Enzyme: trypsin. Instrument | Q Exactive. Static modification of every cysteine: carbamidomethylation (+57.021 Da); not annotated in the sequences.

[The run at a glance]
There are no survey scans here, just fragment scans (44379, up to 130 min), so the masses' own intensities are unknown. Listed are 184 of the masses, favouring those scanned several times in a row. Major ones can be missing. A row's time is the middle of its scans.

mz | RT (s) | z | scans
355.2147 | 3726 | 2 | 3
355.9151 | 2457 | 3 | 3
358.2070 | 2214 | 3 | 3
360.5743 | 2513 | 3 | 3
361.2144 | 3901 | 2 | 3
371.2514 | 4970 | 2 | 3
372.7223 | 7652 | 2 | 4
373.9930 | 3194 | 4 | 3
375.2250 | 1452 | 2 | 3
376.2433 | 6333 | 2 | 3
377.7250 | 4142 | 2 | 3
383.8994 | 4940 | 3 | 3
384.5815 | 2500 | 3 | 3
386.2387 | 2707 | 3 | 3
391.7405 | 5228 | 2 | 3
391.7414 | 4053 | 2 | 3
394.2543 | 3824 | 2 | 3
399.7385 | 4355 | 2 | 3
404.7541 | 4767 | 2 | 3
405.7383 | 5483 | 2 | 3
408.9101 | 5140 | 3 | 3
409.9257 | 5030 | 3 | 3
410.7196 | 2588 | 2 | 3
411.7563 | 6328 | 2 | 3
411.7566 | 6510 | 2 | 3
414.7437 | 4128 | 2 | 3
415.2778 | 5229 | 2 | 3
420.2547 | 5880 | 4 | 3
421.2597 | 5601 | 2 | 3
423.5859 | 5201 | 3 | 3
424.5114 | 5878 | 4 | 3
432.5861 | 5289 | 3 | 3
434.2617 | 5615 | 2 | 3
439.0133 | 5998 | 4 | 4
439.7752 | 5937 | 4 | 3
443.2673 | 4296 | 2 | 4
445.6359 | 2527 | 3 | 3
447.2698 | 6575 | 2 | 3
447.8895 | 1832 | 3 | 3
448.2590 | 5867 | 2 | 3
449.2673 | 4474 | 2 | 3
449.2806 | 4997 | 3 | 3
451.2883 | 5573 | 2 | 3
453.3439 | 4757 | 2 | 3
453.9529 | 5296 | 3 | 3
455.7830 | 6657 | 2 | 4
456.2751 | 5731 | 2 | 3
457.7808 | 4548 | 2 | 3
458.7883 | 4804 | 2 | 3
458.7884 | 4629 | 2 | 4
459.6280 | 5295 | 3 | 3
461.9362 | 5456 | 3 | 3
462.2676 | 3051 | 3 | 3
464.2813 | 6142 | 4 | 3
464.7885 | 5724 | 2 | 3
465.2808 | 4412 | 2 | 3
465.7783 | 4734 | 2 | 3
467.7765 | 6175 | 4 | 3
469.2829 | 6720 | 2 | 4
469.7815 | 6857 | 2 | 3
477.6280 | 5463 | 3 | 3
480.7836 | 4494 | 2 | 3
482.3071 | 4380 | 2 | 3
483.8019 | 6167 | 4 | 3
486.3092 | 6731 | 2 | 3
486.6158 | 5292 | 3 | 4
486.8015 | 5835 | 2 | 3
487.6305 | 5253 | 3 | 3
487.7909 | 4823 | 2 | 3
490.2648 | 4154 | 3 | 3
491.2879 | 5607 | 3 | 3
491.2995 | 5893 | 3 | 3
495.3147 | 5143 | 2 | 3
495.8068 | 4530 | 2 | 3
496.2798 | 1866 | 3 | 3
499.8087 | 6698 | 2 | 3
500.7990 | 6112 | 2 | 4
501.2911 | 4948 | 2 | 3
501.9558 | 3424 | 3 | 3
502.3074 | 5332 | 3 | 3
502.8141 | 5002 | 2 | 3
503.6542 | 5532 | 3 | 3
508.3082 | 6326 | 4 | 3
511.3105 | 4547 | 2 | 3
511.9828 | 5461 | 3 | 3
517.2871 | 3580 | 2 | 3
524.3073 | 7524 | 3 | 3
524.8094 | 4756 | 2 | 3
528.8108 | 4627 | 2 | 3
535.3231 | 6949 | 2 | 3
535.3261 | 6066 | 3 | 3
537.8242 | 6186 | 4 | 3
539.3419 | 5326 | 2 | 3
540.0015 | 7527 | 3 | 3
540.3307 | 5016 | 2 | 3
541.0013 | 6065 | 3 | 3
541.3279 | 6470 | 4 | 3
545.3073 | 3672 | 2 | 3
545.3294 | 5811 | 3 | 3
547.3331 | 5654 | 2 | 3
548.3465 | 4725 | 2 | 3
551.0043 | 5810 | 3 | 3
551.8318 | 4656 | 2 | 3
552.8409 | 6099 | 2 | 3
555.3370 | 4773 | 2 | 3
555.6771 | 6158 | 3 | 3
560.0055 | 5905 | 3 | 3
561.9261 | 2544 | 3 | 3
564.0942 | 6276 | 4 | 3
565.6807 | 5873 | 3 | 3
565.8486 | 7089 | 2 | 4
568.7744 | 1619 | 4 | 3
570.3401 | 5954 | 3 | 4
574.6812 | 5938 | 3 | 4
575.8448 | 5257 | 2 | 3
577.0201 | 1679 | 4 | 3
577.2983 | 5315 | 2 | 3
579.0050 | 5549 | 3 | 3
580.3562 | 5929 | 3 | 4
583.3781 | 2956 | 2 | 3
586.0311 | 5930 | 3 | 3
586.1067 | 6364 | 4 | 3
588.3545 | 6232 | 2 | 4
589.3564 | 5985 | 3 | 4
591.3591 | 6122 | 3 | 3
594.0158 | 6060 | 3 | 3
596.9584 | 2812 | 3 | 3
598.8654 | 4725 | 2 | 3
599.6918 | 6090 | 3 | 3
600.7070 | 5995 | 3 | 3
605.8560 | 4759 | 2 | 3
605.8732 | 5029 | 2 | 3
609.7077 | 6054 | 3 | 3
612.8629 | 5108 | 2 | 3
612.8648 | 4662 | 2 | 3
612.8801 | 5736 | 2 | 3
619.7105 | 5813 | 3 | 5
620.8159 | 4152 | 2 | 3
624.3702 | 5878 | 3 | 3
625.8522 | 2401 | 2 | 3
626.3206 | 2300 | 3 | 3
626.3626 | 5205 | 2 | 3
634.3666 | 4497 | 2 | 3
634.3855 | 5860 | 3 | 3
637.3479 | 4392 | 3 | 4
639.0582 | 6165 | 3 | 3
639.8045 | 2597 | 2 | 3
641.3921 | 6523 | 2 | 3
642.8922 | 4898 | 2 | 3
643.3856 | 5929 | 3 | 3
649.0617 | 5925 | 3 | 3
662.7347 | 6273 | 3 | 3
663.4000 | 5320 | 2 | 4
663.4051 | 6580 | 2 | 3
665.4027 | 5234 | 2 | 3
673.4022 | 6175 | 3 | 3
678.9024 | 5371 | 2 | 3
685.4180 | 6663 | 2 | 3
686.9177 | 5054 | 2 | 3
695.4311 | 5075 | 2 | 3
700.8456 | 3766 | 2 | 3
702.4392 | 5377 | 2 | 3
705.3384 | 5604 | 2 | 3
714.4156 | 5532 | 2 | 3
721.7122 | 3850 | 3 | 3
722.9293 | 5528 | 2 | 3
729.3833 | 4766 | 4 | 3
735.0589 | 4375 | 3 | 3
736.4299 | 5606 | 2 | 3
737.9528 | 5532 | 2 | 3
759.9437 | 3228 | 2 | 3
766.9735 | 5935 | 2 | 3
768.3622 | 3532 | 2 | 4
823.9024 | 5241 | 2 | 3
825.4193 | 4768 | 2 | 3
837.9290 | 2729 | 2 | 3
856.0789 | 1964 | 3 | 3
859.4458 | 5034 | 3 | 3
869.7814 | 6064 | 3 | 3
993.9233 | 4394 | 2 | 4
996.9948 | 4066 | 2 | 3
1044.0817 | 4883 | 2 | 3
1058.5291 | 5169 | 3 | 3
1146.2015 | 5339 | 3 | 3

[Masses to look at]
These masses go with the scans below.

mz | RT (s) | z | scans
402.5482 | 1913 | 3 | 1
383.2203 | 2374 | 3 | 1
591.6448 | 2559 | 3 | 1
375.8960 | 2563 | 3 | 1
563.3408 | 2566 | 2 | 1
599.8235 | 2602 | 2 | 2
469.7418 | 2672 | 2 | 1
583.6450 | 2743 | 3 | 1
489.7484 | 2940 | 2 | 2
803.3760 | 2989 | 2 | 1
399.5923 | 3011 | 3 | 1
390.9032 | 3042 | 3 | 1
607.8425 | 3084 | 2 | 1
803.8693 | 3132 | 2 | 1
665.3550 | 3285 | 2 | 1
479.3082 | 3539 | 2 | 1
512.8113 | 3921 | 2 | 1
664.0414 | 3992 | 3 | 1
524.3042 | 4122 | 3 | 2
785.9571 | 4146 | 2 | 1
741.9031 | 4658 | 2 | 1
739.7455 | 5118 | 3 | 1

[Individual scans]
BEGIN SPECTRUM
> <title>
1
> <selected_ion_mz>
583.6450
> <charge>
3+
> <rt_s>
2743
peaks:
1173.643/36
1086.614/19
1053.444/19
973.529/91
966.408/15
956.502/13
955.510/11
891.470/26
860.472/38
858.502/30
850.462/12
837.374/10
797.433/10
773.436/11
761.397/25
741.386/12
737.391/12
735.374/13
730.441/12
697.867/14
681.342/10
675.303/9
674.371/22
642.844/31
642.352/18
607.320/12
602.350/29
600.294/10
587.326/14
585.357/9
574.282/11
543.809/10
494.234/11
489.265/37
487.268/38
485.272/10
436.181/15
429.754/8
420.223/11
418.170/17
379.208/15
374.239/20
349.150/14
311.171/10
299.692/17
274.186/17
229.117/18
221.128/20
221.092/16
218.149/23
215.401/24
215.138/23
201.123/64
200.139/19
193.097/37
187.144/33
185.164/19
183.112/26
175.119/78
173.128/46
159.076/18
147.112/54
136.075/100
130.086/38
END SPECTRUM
Marked peaks:
147.112	y1
374.239	y3
489.265	y4
602.350	y5
730.441	y6
858.502	y8
429.754	y8++
973.529	y9
487.268	y9++
1086.614	y10
543.809	y10++
1173.643	y11
587.326	y11++
761.397	y14++
130.086	y1-NH3
955.510	y9-H2O
956.502	y9-NH3
642.352	y12-H2O++
642.844	y12-NH3++
200.139	a3
173.128	SI-CO internal
183.112	SI-H2O internal
193.097	GY-CO internal
201.123	SI internal
221.092	GY internal
229.117	ID internal
349.150	GYQ internal
436.181	GYQS internal
136.075	imm. Y
Top hit: AGVGYQSIDGAKIN(deam)NIK
Est. probability: 95%

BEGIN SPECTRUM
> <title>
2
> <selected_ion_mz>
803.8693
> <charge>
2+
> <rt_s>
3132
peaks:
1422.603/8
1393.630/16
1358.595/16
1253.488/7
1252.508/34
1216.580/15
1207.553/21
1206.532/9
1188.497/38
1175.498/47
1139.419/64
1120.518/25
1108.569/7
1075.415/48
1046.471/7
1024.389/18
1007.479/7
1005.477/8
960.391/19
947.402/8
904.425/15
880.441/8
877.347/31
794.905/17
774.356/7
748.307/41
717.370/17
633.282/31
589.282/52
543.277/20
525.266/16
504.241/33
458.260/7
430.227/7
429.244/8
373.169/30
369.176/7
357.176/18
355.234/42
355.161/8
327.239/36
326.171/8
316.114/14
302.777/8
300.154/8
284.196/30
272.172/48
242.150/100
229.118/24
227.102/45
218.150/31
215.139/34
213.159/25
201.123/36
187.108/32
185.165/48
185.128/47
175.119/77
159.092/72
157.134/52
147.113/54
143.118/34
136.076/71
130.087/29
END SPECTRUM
Marked peaks:
147.113	y1
218.150	y2
504.241	y6
633.282	y7
748.307	y8
877.347	y9
1024.389	y10
1139.419	y11
1252.508	y12
1422.603	y14
185.128	b2
242.150	b3
355.234	b4
130.087	y1-NH3
201.123	y2-NH3
373.169	y4-NH3
960.391	y10-CH4SO
1075.415	y11-CH4SO
1188.497	y12-CH4SO
157.134	a2
327.239	a4
284.196	LGL internal
Top hit: ALGLLN(deam)M(ox)EDEGGGDAK
Est. probability: 99%

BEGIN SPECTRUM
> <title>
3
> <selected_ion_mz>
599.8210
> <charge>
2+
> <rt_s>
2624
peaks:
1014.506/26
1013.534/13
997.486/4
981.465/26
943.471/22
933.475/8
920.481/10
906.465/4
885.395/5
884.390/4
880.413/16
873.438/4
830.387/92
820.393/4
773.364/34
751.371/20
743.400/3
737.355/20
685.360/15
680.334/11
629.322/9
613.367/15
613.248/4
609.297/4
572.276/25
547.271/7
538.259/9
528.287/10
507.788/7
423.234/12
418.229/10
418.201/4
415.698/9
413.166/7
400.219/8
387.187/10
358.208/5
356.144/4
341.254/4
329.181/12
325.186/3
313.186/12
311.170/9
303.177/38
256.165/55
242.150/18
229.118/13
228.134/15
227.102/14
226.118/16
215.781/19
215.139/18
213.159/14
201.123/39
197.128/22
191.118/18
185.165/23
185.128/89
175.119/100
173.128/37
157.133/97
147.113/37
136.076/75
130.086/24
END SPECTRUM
Marked peaks:
147.113	y1
418.229	y4
547.271	y5
773.364	y7
387.187	y7++
830.387	y8
415.698	y8++
943.471	y9
1014.506	y10
185.128	b2
256.165	b3
130.086	y1-NH3
201.123	y2-NH3
329.181	y3-H2O
400.219	y4-H2O
997.486	y10-NH3
157.133	a2
227.102	PE internal
242.150	AIG internal
356.144	PEE internal
413.166	GPEE internal
Top hit: ALAIGPEEAEAK
Est. probability: 99%
Likely co-fragmented peptide: IASGALLGPDQR (2+, m/z 599.34): y1 175.119, y2 303.177, y3 418.201, y5 572.276, y6 685.360, y10 1013.534

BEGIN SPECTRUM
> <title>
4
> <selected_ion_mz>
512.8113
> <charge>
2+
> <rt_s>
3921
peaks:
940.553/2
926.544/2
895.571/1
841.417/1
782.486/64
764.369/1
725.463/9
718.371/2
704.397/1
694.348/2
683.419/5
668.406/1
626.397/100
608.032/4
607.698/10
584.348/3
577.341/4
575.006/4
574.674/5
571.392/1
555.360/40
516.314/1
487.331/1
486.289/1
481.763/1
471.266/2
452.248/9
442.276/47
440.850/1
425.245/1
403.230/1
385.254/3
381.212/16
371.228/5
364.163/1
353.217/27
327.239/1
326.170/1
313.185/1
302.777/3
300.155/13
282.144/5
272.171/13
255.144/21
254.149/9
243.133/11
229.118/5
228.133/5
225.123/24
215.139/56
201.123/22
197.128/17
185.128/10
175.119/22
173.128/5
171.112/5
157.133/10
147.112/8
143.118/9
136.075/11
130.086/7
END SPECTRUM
Marked peaks:
175.119	y1
272.171	y2
385.254	y3
442.276	y4
555.360	y5
626.397	y6
725.463	y7
782.486	y8
895.571	y9
243.133	b2
300.155	b3
255.144	y2-NH3
425.245	y4-NH3
225.123	b2-H2O
282.144	b3-H2O
381.212	b4-H2O
452.248	b5-H2O
215.139	a2
143.118	LG-CO internal
157.133	AL-CO internal
171.112	LG internal
185.128	AL internal
228.133	GVA internal
Top hit: ELGVALGLPR
Est. probability: 99%

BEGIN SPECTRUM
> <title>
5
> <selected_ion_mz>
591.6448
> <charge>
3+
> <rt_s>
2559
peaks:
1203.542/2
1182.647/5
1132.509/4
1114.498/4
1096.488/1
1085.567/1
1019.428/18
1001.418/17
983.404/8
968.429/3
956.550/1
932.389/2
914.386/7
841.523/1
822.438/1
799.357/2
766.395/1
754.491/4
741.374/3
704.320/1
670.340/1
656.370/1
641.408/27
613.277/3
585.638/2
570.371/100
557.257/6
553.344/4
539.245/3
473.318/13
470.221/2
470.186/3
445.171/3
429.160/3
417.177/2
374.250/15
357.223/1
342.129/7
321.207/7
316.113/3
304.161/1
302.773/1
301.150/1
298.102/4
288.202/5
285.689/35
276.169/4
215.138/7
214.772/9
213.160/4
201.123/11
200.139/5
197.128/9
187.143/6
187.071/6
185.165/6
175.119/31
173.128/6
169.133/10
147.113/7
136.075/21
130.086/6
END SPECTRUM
Marked peaks:
175.119	y1
374.250	y3
473.318	y4
570.371	y5
285.689	y5++
641.408	y6
321.207	y6++
754.491	y7
841.523	y8
956.550	y9
1182.647	y11
822.438	y15++
187.071	b2
316.113	b3
932.389	b8
1019.428	b9
1132.509	b10
1203.542	b11
357.223	y3-NH3
553.344	y5-NH3
298.102	b3-H2O
445.171	b4-H2O
799.357	b7-H2O
914.386	b8-H2O
1001.418	b9-H2O
1114.498	b10-H2O
585.638	p-H2O+++
169.133	PV-CO internal
173.128	SL-CO internal
197.128	PV internal
200.139	AK internal
201.123	SL internal
276.169	FK internal
342.129	PED internal
429.160	PEDS internal
470.221	KPED internal
613.277	PEDSLA internal
Top hit: EGEFKPEDSLAPVAKR
Est. probability: 99%

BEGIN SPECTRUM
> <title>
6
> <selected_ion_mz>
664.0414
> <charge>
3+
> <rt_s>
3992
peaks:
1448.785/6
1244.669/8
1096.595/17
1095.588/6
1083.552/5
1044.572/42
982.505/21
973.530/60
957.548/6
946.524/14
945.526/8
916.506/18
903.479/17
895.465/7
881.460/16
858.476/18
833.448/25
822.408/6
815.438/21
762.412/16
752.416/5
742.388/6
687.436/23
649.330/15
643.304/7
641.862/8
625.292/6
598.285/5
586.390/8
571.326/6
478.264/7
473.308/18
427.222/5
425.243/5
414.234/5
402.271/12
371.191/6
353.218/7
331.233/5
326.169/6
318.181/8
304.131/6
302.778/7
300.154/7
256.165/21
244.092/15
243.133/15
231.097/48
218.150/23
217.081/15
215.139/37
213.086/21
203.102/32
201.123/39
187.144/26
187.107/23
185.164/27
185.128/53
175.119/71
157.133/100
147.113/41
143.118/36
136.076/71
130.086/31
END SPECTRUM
Marked peaks:
147.113	y1
218.150	y2
331.233	y3
402.271	y4
473.308	y5
586.390	y6
687.436	y7
916.506	y10
973.530	y11
1044.572	y12
1244.669	y14
1448.785	y16
185.128	b2
256.165	b3
414.234	b5
833.448	b9
946.524	b10
130.086	y1-NH3
201.123	y2-NH3
478.264	y11-H2O++
815.438	b9-H2O
157.133	a2
187.144	TL-CO internal
215.139	TL internal
217.081	DT internal
Top hit: AIAASKGFSIAGGGDTLAAIAK
Est. probability: 99%

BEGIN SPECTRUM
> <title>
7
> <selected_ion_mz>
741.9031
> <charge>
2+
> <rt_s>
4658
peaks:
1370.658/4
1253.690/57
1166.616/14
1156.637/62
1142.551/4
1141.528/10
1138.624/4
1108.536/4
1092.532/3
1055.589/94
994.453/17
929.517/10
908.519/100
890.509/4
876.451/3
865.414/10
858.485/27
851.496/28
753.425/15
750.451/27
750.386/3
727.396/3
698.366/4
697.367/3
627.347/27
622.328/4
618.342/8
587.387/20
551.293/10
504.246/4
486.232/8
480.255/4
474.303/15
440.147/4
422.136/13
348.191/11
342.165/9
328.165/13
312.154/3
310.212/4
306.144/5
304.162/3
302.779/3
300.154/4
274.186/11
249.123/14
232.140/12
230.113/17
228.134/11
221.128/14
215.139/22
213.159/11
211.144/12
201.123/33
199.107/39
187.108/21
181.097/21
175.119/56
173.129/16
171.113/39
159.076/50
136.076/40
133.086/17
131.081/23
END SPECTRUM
Marked peaks:
175.119	y1
274.186	y2
474.303	y4
587.387	y5
750.451	y6
851.496	y7
908.519	y8
1055.589	y9
1156.637	y10
1253.690	y11
627.347	y11++
159.076	b2
230.113	b3
890.509	y8-H2O
1138.624	y10-H2O
618.342	y11-H2O++
131.081	a2
171.113	PT-CO internal
173.129	LS-CO internal
181.097	PT-H2O internal
199.107	PT internal
201.123	LS internal
213.159	IV internal
221.128	TF-CO internal
249.123	TF internal
306.144	TFG internal
504.246	PTFGT internal
136.076	imm. Y
Top hit: SAAPTFGTYLSIVR
Est. probability: 99%

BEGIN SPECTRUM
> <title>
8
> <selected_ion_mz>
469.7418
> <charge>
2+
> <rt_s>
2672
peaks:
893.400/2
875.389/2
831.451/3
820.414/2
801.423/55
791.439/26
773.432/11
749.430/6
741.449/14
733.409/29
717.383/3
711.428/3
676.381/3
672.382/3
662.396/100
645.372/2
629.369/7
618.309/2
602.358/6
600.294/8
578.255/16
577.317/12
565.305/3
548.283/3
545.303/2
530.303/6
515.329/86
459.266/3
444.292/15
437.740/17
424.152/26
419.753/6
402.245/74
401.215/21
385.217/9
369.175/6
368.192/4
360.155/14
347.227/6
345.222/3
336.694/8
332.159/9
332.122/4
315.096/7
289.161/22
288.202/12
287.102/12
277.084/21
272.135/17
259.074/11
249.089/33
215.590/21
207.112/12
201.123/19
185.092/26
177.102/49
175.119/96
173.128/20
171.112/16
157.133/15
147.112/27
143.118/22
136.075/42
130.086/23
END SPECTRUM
Marked peaks:
175.119	y1
289.161	y2
402.245	y3
515.329	y4
662.396	y5
791.439	y6
277.084	b2
424.152	b3
272.135	y2-NH3
385.217	y3-NH3
645.372	y5-NH3
773.432	y6-H2O
259.074	b2-H2O
360.155	b3-CH4SO
249.089	a2
437.740	p-CH4SO++
Top hit: M(ox)EFIINR
Est. probability: 99%

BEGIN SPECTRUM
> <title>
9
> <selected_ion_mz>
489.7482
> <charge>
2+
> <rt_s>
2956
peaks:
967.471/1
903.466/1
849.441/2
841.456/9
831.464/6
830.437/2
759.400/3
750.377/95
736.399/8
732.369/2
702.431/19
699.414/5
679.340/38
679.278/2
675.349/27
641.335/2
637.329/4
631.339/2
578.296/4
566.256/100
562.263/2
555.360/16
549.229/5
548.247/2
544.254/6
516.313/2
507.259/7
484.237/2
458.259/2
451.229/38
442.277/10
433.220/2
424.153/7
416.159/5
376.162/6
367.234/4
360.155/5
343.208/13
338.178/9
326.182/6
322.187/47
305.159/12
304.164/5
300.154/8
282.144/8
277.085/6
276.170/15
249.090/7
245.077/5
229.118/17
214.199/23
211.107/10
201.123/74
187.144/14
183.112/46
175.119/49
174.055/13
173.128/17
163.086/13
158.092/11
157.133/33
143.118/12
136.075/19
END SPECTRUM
Marked peaks:
175.119	y1
322.187	y2
451.229	y3
566.256	y4
679.340	y5
750.377	y6
849.441	y7
229.118	b2
300.154	b3
158.092	y1-NH3
305.159	y2-NH3
433.220	y3-H2O
548.247	y4-H2O
549.229	y4-NH3
732.369	y6-H2O
211.107	b2-H2O
282.144	b3-H2O
201.123	a2
245.077	DE internal
Top hit: EVAIDEFR
Est. probability: 99%

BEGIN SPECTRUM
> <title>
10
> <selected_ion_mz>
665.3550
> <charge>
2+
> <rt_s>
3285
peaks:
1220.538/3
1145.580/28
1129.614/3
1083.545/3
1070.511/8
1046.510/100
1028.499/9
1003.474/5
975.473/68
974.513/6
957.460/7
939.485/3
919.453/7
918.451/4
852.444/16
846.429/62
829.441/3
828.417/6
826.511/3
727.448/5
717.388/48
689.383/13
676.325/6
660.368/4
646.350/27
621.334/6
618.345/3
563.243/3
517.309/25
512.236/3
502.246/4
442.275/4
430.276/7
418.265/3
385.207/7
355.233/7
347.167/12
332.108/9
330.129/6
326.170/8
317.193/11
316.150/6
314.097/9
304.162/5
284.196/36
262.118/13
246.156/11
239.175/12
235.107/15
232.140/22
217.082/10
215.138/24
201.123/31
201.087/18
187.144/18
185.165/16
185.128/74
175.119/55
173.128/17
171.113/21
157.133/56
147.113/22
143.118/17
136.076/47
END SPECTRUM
Marked peaks:
175.119	y1
246.156	y2
317.193	y3
430.276	y4
517.309	y5
646.350	y6
717.388	y7
846.429	y8
975.473	y9
1046.510	y10
1145.580	y11
185.128	b2
284.196	b3
355.233	b4
828.417	y8-H2O
957.460	y9-H2O
1028.499	y10-H2O
157.133	a2
143.118	VA-CO internal
171.113	VA internal
173.128	SL-CO internal
201.087	AQ(deam) internal
201.123	SL internal
217.082	ES internal
330.129	AQ(deam)E internal
Top hit: ALVAQ(deam)EAESLAAR
Est. probability: 99%

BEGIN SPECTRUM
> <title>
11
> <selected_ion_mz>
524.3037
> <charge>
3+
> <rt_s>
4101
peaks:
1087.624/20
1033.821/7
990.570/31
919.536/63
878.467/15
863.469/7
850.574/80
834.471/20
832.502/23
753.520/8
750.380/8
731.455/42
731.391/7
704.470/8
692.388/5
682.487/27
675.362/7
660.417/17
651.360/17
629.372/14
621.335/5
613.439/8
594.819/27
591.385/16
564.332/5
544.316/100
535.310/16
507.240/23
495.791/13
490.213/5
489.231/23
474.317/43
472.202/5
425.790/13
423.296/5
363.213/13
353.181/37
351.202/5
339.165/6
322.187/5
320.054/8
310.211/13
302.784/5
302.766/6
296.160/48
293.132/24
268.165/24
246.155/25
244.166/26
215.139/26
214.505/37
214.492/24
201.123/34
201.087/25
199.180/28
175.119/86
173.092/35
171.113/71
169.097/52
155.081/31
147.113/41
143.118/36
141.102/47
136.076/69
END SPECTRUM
Marked peaks:
147.113	y1
244.166	y2
660.417	y5
731.455	y6
832.502	y7
919.536	y8
990.570	y9
495.791	y9++
1087.624	y10
544.316	y10++
629.372	y12++
201.087	b2
535.310	y10-H2O++
296.160	b3-H2O
353.181	b4-H2O
173.092	a2
268.165	GLP internal
Top hit: EALGLPASTAFRLPK
Est. probability: 99%

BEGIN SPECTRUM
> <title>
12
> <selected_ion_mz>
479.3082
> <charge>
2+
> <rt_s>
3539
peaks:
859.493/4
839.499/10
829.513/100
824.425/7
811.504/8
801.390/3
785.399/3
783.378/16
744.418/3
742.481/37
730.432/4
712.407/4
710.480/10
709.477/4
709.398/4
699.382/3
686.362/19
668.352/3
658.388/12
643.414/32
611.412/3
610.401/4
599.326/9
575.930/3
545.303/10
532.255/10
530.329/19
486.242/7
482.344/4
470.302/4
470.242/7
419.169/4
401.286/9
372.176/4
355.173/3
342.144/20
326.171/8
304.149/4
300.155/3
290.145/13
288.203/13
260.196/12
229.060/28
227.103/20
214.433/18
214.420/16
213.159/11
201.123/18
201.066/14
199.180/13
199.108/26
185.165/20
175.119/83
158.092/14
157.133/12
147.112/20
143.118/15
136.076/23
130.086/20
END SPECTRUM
Marked peaks:
175.119	y1
288.203	y2
401.286	y3
530.329	y4
643.414	y5
742.481	y6
829.513	y7
158.092	y1-NH3
811.504	y7-H2O
199.108	b2-NH3
470.302	p-H2O++
185.165	VL-CO internal
213.159	VL internal
Top hit: KSVLELLR
Est. probability: 99%

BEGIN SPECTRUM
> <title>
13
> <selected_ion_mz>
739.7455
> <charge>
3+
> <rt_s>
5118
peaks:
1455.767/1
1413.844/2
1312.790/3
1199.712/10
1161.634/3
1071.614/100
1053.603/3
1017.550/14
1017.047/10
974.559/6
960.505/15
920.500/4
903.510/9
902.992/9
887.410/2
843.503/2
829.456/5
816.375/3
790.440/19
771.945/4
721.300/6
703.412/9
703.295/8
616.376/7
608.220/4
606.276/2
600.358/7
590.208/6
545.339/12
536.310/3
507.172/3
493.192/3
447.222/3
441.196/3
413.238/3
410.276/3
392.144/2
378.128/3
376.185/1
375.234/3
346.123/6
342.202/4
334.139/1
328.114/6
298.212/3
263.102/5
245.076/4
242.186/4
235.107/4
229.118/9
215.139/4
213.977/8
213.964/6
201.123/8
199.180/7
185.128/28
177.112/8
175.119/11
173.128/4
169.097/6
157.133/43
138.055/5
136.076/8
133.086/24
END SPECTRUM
Marked peaks:
175.119	y1
375.234	y3
545.339	y5
616.376	y6
703.412	y7
790.440	y8
974.559	y10
1071.614	y11
536.310	y11++
1199.712	y12
600.358	y12++
1312.790	y13
1413.844	y14
771.945	y15++
829.456	y16++
902.992	y17++
960.505	y18++
1017.047	y19++
185.128	b2
298.212	b3
413.238	b4
1053.603	y11-H2O
887.410	b8-H2O
157.133	a2
169.097	PA internal
173.128	LS-CO internal
201.123	LS internal
215.139	TL internal
229.118	ID internal
235.107	DF-CO internal
242.186	LK internal
245.076	DE internal
263.102	DF internal
328.114	DET-H2O internal
342.202	LID internal
346.123	DET internal
376.185	IDF internal
378.128	DFD internal
392.144	FDE internal
410.276	LKPA internal
493.192	FDET internal
507.172	DFDE internal
1017.550	y19++ isotope
Top hit: ALIDFDETLKPALSSAGLVTR
Est. probability: 99%

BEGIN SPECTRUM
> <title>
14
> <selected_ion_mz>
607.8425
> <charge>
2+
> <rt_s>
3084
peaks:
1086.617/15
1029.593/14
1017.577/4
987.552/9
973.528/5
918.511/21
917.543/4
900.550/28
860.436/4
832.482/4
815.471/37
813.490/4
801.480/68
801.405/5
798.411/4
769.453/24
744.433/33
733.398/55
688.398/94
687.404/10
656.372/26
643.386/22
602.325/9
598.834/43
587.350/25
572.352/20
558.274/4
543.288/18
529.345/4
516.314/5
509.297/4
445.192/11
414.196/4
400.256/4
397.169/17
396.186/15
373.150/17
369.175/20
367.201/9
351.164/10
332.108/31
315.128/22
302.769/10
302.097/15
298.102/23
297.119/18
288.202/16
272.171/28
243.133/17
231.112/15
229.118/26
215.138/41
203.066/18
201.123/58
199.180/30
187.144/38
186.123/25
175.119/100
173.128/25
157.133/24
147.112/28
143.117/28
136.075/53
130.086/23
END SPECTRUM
Marked peaks:
175.119	y1
288.202	y2
516.314	y4
587.350	y5
688.398	y6
801.480	y7
900.550	y8
1029.593	y9
1086.617	y10
315.128	b3
414.196	b4
297.119	b3-H2O
298.102	b3-NH3
396.186	b4-H2O
397.169	b4-NH3
598.834	p-H2O++
Top hit: QGEVITAEVIR
Est. probability: 99%

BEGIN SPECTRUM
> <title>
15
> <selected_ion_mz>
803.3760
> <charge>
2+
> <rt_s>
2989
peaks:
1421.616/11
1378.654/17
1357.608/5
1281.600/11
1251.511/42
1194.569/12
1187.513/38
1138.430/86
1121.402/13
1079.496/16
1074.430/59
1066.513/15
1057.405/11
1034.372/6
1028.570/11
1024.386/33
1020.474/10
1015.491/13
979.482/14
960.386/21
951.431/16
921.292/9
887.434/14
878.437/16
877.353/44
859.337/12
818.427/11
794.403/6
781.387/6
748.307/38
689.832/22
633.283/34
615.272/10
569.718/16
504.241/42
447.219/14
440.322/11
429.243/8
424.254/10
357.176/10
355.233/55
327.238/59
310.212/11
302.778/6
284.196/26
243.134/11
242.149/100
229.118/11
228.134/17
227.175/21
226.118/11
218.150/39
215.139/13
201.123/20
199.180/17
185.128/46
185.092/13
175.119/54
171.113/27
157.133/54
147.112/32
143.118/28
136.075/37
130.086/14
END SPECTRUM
Against scan 2, the neutral mass is about 0.99 Da lighter. Shared peaks include scan 2's b4, y1, y2, y6, y7, y8, y9 and y10. Shifted by that mass: scan 2's y11 to 1138.430, y12 to 1251.511, y14 to 1421.616.
Marked peaks:
147.112	y1
218.150	y2
447.219	y5
504.241	y6
633.283	y7
748.307	y8
877.353	y9
1024.386	y10
1138.430	y11
569.718	y11++
1251.511	y12
1421.616	y14
185.128	b2
242.149	b3
355.233	b4
130.086	y1-NH3
201.123	y2-NH3
615.272	y7-H2O
859.337	y9-H2O
960.386	y10-CH4SO
1074.430	y11-CH4SO
1121.402	y11-NH3
1187.513	y12-CH4SO
157.133	a2
327.238	a4
143.118	LG-CO internal
171.113	LG internal
199.180	LL-CO internal
227.175	LL internal
228.134	LN internal
284.196	LGL internal
Top hit: ALGLLNM(ox)EDEGGGDAK
Est. probability: 99%

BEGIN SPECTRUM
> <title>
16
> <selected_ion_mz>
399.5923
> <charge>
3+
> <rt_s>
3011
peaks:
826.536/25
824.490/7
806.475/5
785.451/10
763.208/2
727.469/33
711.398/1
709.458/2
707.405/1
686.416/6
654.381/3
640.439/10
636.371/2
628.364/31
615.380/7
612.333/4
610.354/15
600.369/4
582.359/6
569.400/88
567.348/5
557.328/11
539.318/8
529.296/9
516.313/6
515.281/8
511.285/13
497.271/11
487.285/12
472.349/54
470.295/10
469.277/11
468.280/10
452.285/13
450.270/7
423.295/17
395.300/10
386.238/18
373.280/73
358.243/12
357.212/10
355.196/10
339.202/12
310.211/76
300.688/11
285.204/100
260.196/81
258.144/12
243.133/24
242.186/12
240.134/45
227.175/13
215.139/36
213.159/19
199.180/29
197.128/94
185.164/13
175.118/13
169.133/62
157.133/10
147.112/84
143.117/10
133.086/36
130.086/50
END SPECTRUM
Marked peaks:
147.112	y1
260.196	y2
373.280	y3
472.349	y4
569.400	y5
285.204	y5++
640.439	y6
727.469	y7
826.536	y8
243.133	b2
470.295	b4
557.328	b5
628.364	b6
824.490	b8
130.086	y1-NH3
242.186	y2-H2O
709.458	y7-H2O
452.285	b4-H2O
539.318	b5-H2O
610.354	b6-H2O
707.405	b7-H2O
806.475	b8-H2O
215.139	a2
600.369	a6
169.133	PV-CO internal
185.164	VI-CO internal
197.128	PV internal
199.180	IL-CO internal
213.159	VI internal
227.175	IL internal
240.134	EK-H2O internal
258.144	EK internal
310.211	PVI internal
339.202	EKV-H2O internal
355.196	VSAP internal
357.212	EKV internal
386.238	KVSA internal
423.295	PVIL internal
Top hit: LEKVSAPVILK
Est. probability: 99%

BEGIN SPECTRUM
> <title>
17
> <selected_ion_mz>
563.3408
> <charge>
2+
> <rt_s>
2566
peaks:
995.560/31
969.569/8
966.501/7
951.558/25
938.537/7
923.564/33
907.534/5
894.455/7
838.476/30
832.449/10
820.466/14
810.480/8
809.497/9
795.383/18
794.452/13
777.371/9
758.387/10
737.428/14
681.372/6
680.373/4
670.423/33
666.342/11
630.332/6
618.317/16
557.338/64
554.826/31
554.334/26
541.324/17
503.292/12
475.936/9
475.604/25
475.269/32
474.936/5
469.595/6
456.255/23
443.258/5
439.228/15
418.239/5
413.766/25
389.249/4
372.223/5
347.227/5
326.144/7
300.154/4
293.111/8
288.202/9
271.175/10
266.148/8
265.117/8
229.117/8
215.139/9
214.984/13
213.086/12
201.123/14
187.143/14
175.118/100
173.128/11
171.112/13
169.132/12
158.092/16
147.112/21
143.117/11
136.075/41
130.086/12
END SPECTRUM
Marked peaks:
175.118	y1
288.202	y2
389.249	y3
557.338	y5
670.423	y6
413.766	y7++
171.112	b2
300.154	b3
456.255	b4
737.428	b7
838.476	b8
951.558	b9
158.092	y1-NH3
271.175	y2-NH3
372.223	y3-NH3
443.258	y4-NH3
809.497	y7-NH3
938.537	y8-NH3
995.560	y9-NH3
439.228	b4-NH3
820.466	b8-H2O
143.117	a2
810.480	a8
923.564	a9
554.334	p-H2O++
554.826	p-NH3++
187.143	TL-CO internal
215.139	TL internal
Top hit: LGERLPATLR
Est. probability: 99%

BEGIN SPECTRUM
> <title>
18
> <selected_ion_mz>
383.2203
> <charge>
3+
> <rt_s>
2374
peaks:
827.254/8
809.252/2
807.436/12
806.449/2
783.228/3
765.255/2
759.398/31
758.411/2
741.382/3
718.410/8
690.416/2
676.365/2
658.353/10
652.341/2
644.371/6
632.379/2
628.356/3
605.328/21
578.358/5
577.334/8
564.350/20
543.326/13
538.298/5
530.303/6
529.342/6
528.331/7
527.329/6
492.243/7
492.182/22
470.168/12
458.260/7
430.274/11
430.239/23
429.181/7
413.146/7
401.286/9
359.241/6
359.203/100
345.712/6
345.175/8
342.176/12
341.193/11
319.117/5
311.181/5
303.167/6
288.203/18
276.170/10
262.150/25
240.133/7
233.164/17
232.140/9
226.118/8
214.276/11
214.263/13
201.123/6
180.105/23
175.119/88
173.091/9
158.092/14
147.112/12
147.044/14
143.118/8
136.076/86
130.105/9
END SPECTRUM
Marked peaks:
175.119	y1
262.150	y2
359.203	y3
180.105	y3++
430.239	y4
543.326	y5
658.353	y6
759.398	y7
605.328	b5
303.167	b5++
718.410	b6
158.092	y1-NH3
341.193	y3-H2O
342.176	y3-NH3
741.382	y7-H2O
233.164	a2
577.334	a5
690.416	a6
276.170	FK internal
345.175	KTD internal
458.260	KTDI internal
492.243	FKTD internal
Top hit: LFKTDIAPSR
Est. probability: 99%

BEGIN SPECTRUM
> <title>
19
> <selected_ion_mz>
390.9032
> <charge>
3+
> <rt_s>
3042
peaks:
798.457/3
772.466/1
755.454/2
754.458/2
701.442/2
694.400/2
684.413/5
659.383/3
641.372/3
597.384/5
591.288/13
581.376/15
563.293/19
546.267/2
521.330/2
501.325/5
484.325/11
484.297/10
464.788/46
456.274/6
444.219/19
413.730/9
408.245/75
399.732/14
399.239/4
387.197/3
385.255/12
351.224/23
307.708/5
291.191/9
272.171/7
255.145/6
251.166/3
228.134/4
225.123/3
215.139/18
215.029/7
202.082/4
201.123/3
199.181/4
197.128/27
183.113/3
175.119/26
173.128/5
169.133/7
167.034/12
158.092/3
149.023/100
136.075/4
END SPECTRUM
Marked peaks:
175.119	y1
501.325	y4
251.166	y4++
307.708	y5++
701.442	y6
351.224	y6++
408.245	y7++
464.788	y8++
521.330	y9++
158.092	y1-NH3
484.297	y4-NH3
597.384	y5-NH3
684.413	y6-NH3
798.457	y7-NH3
399.239	y7-H2O++
399.732	y7-NH3++
456.274	y8-NH3++
225.123	b2-H2O
215.139	a2
173.128	SL-CO internal
183.113	SL-H2O internal
201.123	SL internal
202.082	NS internal
228.134	IN internal
Top hit: ELINSLGLRR
Est. probability: 99%

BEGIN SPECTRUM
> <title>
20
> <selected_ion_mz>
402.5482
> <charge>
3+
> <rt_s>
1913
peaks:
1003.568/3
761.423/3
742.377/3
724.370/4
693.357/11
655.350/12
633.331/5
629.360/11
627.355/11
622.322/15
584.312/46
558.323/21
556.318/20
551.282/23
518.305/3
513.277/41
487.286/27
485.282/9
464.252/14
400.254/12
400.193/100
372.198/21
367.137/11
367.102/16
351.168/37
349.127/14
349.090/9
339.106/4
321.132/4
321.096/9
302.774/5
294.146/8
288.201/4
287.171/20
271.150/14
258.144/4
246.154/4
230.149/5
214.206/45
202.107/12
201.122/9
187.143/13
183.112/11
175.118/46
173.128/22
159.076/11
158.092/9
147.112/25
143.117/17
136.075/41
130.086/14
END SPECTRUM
Marked peaks:
147.112	y1
294.146	y2
351.168	y3
464.252	y4
551.282	y5
622.322	y6
693.357	y7
271.150	b2
400.193	b3
513.277	b4
584.312	b5
655.350	b6
742.377	b7
130.086	y1-NH3
230.149	y2-CH4SO
287.171	y3-CH4SO
400.254	y4-CH4SO
487.286	y5-CH4SO
558.323	y6-CH4SO
629.360	y7-CH4SO
724.370	b7-H2O
372.198	a3
485.282	a4
556.318	a5
627.355	a6
159.076	AS internal
173.128	SI-CO internal
183.112	SI-H2O internal
201.122	SI internal
258.144	SIG internal
Top hit: RNELAASIGM(ox)K
Est. probability: 99%

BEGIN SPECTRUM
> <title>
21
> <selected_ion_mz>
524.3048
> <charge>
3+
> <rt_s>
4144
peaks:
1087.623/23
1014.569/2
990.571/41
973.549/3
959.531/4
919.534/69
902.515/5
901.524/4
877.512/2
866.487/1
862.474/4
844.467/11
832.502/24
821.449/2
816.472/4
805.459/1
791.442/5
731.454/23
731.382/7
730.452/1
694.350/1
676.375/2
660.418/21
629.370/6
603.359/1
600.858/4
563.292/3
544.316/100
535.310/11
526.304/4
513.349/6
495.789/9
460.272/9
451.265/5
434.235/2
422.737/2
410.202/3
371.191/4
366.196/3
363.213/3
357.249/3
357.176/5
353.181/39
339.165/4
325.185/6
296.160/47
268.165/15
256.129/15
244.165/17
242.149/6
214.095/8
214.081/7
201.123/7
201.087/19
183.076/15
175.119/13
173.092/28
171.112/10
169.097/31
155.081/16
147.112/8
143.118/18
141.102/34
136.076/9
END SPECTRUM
The same precursor as scan 11. Recurring here: that scan's y6, y7, y8, y9, y9++, y10, y10++ and y12++.
Marked peaks:
147.112	y1
244.165	y2
357.249	y3
513.349	y4
660.418	y5
731.454	y6
832.502	y7
919.534	y8
460.272	y8++
990.571	y9
495.789	y9++
1087.623	y10
544.316	y10++
600.858	y11++
629.370	y12++
201.087	b2
371.191	b4
901.524	y8-H2O
902.515	y8-NH3
451.265	y8-H2O++
973.549	y9-NH3
535.310	y10-H2O++
183.076	b2-H2O
296.160	b3-H2O
353.181	b4-H2O
173.092	a2
141.102	PA-CO internal
143.118	LG-CO internal
169.097	PA internal
171.112	LG internal
242.149	ALG internal
256.129	PAS internal
268.165	GLP internal
357.176	PAST internal
Top hit: EALGLPASTAFRLPK
Est. probability: 99%

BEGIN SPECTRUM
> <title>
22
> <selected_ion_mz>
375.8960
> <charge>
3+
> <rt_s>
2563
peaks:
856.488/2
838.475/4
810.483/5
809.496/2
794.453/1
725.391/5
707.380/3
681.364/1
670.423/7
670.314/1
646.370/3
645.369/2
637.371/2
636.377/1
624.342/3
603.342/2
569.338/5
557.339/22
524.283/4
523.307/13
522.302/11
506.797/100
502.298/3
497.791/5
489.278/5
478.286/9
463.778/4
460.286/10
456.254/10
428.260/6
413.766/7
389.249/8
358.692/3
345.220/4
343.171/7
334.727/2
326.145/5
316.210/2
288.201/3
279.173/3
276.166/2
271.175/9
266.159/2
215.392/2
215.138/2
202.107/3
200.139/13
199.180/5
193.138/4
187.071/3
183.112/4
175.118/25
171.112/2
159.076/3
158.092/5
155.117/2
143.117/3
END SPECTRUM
The same neutral mass as scan 17, at another charge and at about the same time. The peaks in common include that scan's b4, b8, y1, y2, y3, y5, y6 and y7++.
Marked peaks:
175.118	y1
288.201	y2
389.249	y3
460.286	y4
557.339	y5
279.173	y5++
670.423	y6
413.766	y7++
478.286	y8++
506.797	y9++
171.112	b2
456.254	b4
569.338	b5
838.475	b8
158.092	y1-NH3
271.175	y2-NH3
809.496	y7-NH3
497.791	y9-H2O++
276.166	b5-H2O++
143.117	a2
428.260	a4
810.483	a8
159.076	GE-CO internal
187.071	GE internal
215.138	TL internal
343.171	GER internal
Top hit: LGERLPATLR
Est. probability: 99%

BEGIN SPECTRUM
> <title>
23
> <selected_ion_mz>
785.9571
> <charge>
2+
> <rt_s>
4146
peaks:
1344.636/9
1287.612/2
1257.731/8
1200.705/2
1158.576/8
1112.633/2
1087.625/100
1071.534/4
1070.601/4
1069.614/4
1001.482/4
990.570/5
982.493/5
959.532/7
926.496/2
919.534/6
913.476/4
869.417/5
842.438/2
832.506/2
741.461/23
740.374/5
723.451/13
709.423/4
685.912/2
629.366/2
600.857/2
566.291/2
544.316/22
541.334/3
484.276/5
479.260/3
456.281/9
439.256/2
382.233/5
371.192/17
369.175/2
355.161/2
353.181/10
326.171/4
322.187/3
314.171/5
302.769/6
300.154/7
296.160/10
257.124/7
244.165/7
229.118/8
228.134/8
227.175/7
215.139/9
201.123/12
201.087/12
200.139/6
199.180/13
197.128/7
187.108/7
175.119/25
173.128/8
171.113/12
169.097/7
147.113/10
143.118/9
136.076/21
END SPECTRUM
The same neutral mass as scan 21, at another charge and at about the same time. The peaks in common include that scan's y2, y7, y8, y9, y10, y10++, y11++ and y12++.
Marked peaks:
147.113	y1
244.165	y2
832.506	y7
919.534	y8
990.570	y9
1087.625	y10
544.316	y10++
1200.705	y11
600.857	y11++
1257.731	y12
629.366	y12++
685.912	y13++
201.087	b2
314.171	b3
371.192	b4
484.276	b5
1069.614	y10-H2O
1070.601	y10-NH3
296.160	b3-H2O
353.181	b4-H2O
456.281	a5
143.118	LG-CO internal
169.097	PA internal
171.113	LG internal
Top hit: EALGLPASTAFRLPK
Est. probability: 90%

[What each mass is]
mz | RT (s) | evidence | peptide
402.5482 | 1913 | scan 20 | RNELAASIGM(ox)K
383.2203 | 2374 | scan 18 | LFKTDIAPSR
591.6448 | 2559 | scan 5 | EGEFKPEDSLAPVAKR
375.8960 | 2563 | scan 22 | LGERLPATLR
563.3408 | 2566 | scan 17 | LGERLPATLR
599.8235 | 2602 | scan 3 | ALAIGPEEAEAK
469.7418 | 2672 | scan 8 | M(ox)EFIINR
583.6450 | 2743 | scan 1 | AGVGYQSIDGAKIN(deam)NIK
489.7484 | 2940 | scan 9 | EVAIDEFR
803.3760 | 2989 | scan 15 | ALGLLNM(ox)EDEGGGDAK
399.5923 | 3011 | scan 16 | LEKVSAPVILK
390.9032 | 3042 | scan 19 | ELINSLGLRR
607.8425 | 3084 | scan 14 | QGEVITAEVIR
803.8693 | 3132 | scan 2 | ALGLLN(deam)M(ox)EDEGGGDAK
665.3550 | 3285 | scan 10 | ALVAQ(deam)EAESLAAR
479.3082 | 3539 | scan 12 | KSVLELLR
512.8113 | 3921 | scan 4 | ELGVALGLPR
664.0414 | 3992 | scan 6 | AIAASKGFSIAGGGDTLAAIAK
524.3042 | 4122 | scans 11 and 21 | EALGLPASTAFRLPK
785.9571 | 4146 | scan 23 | EALGLPASTAFRLPK
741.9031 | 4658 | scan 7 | SAAPTFGTYLSIVR
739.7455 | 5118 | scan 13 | ALIDFDETLKPALSSAGLVTR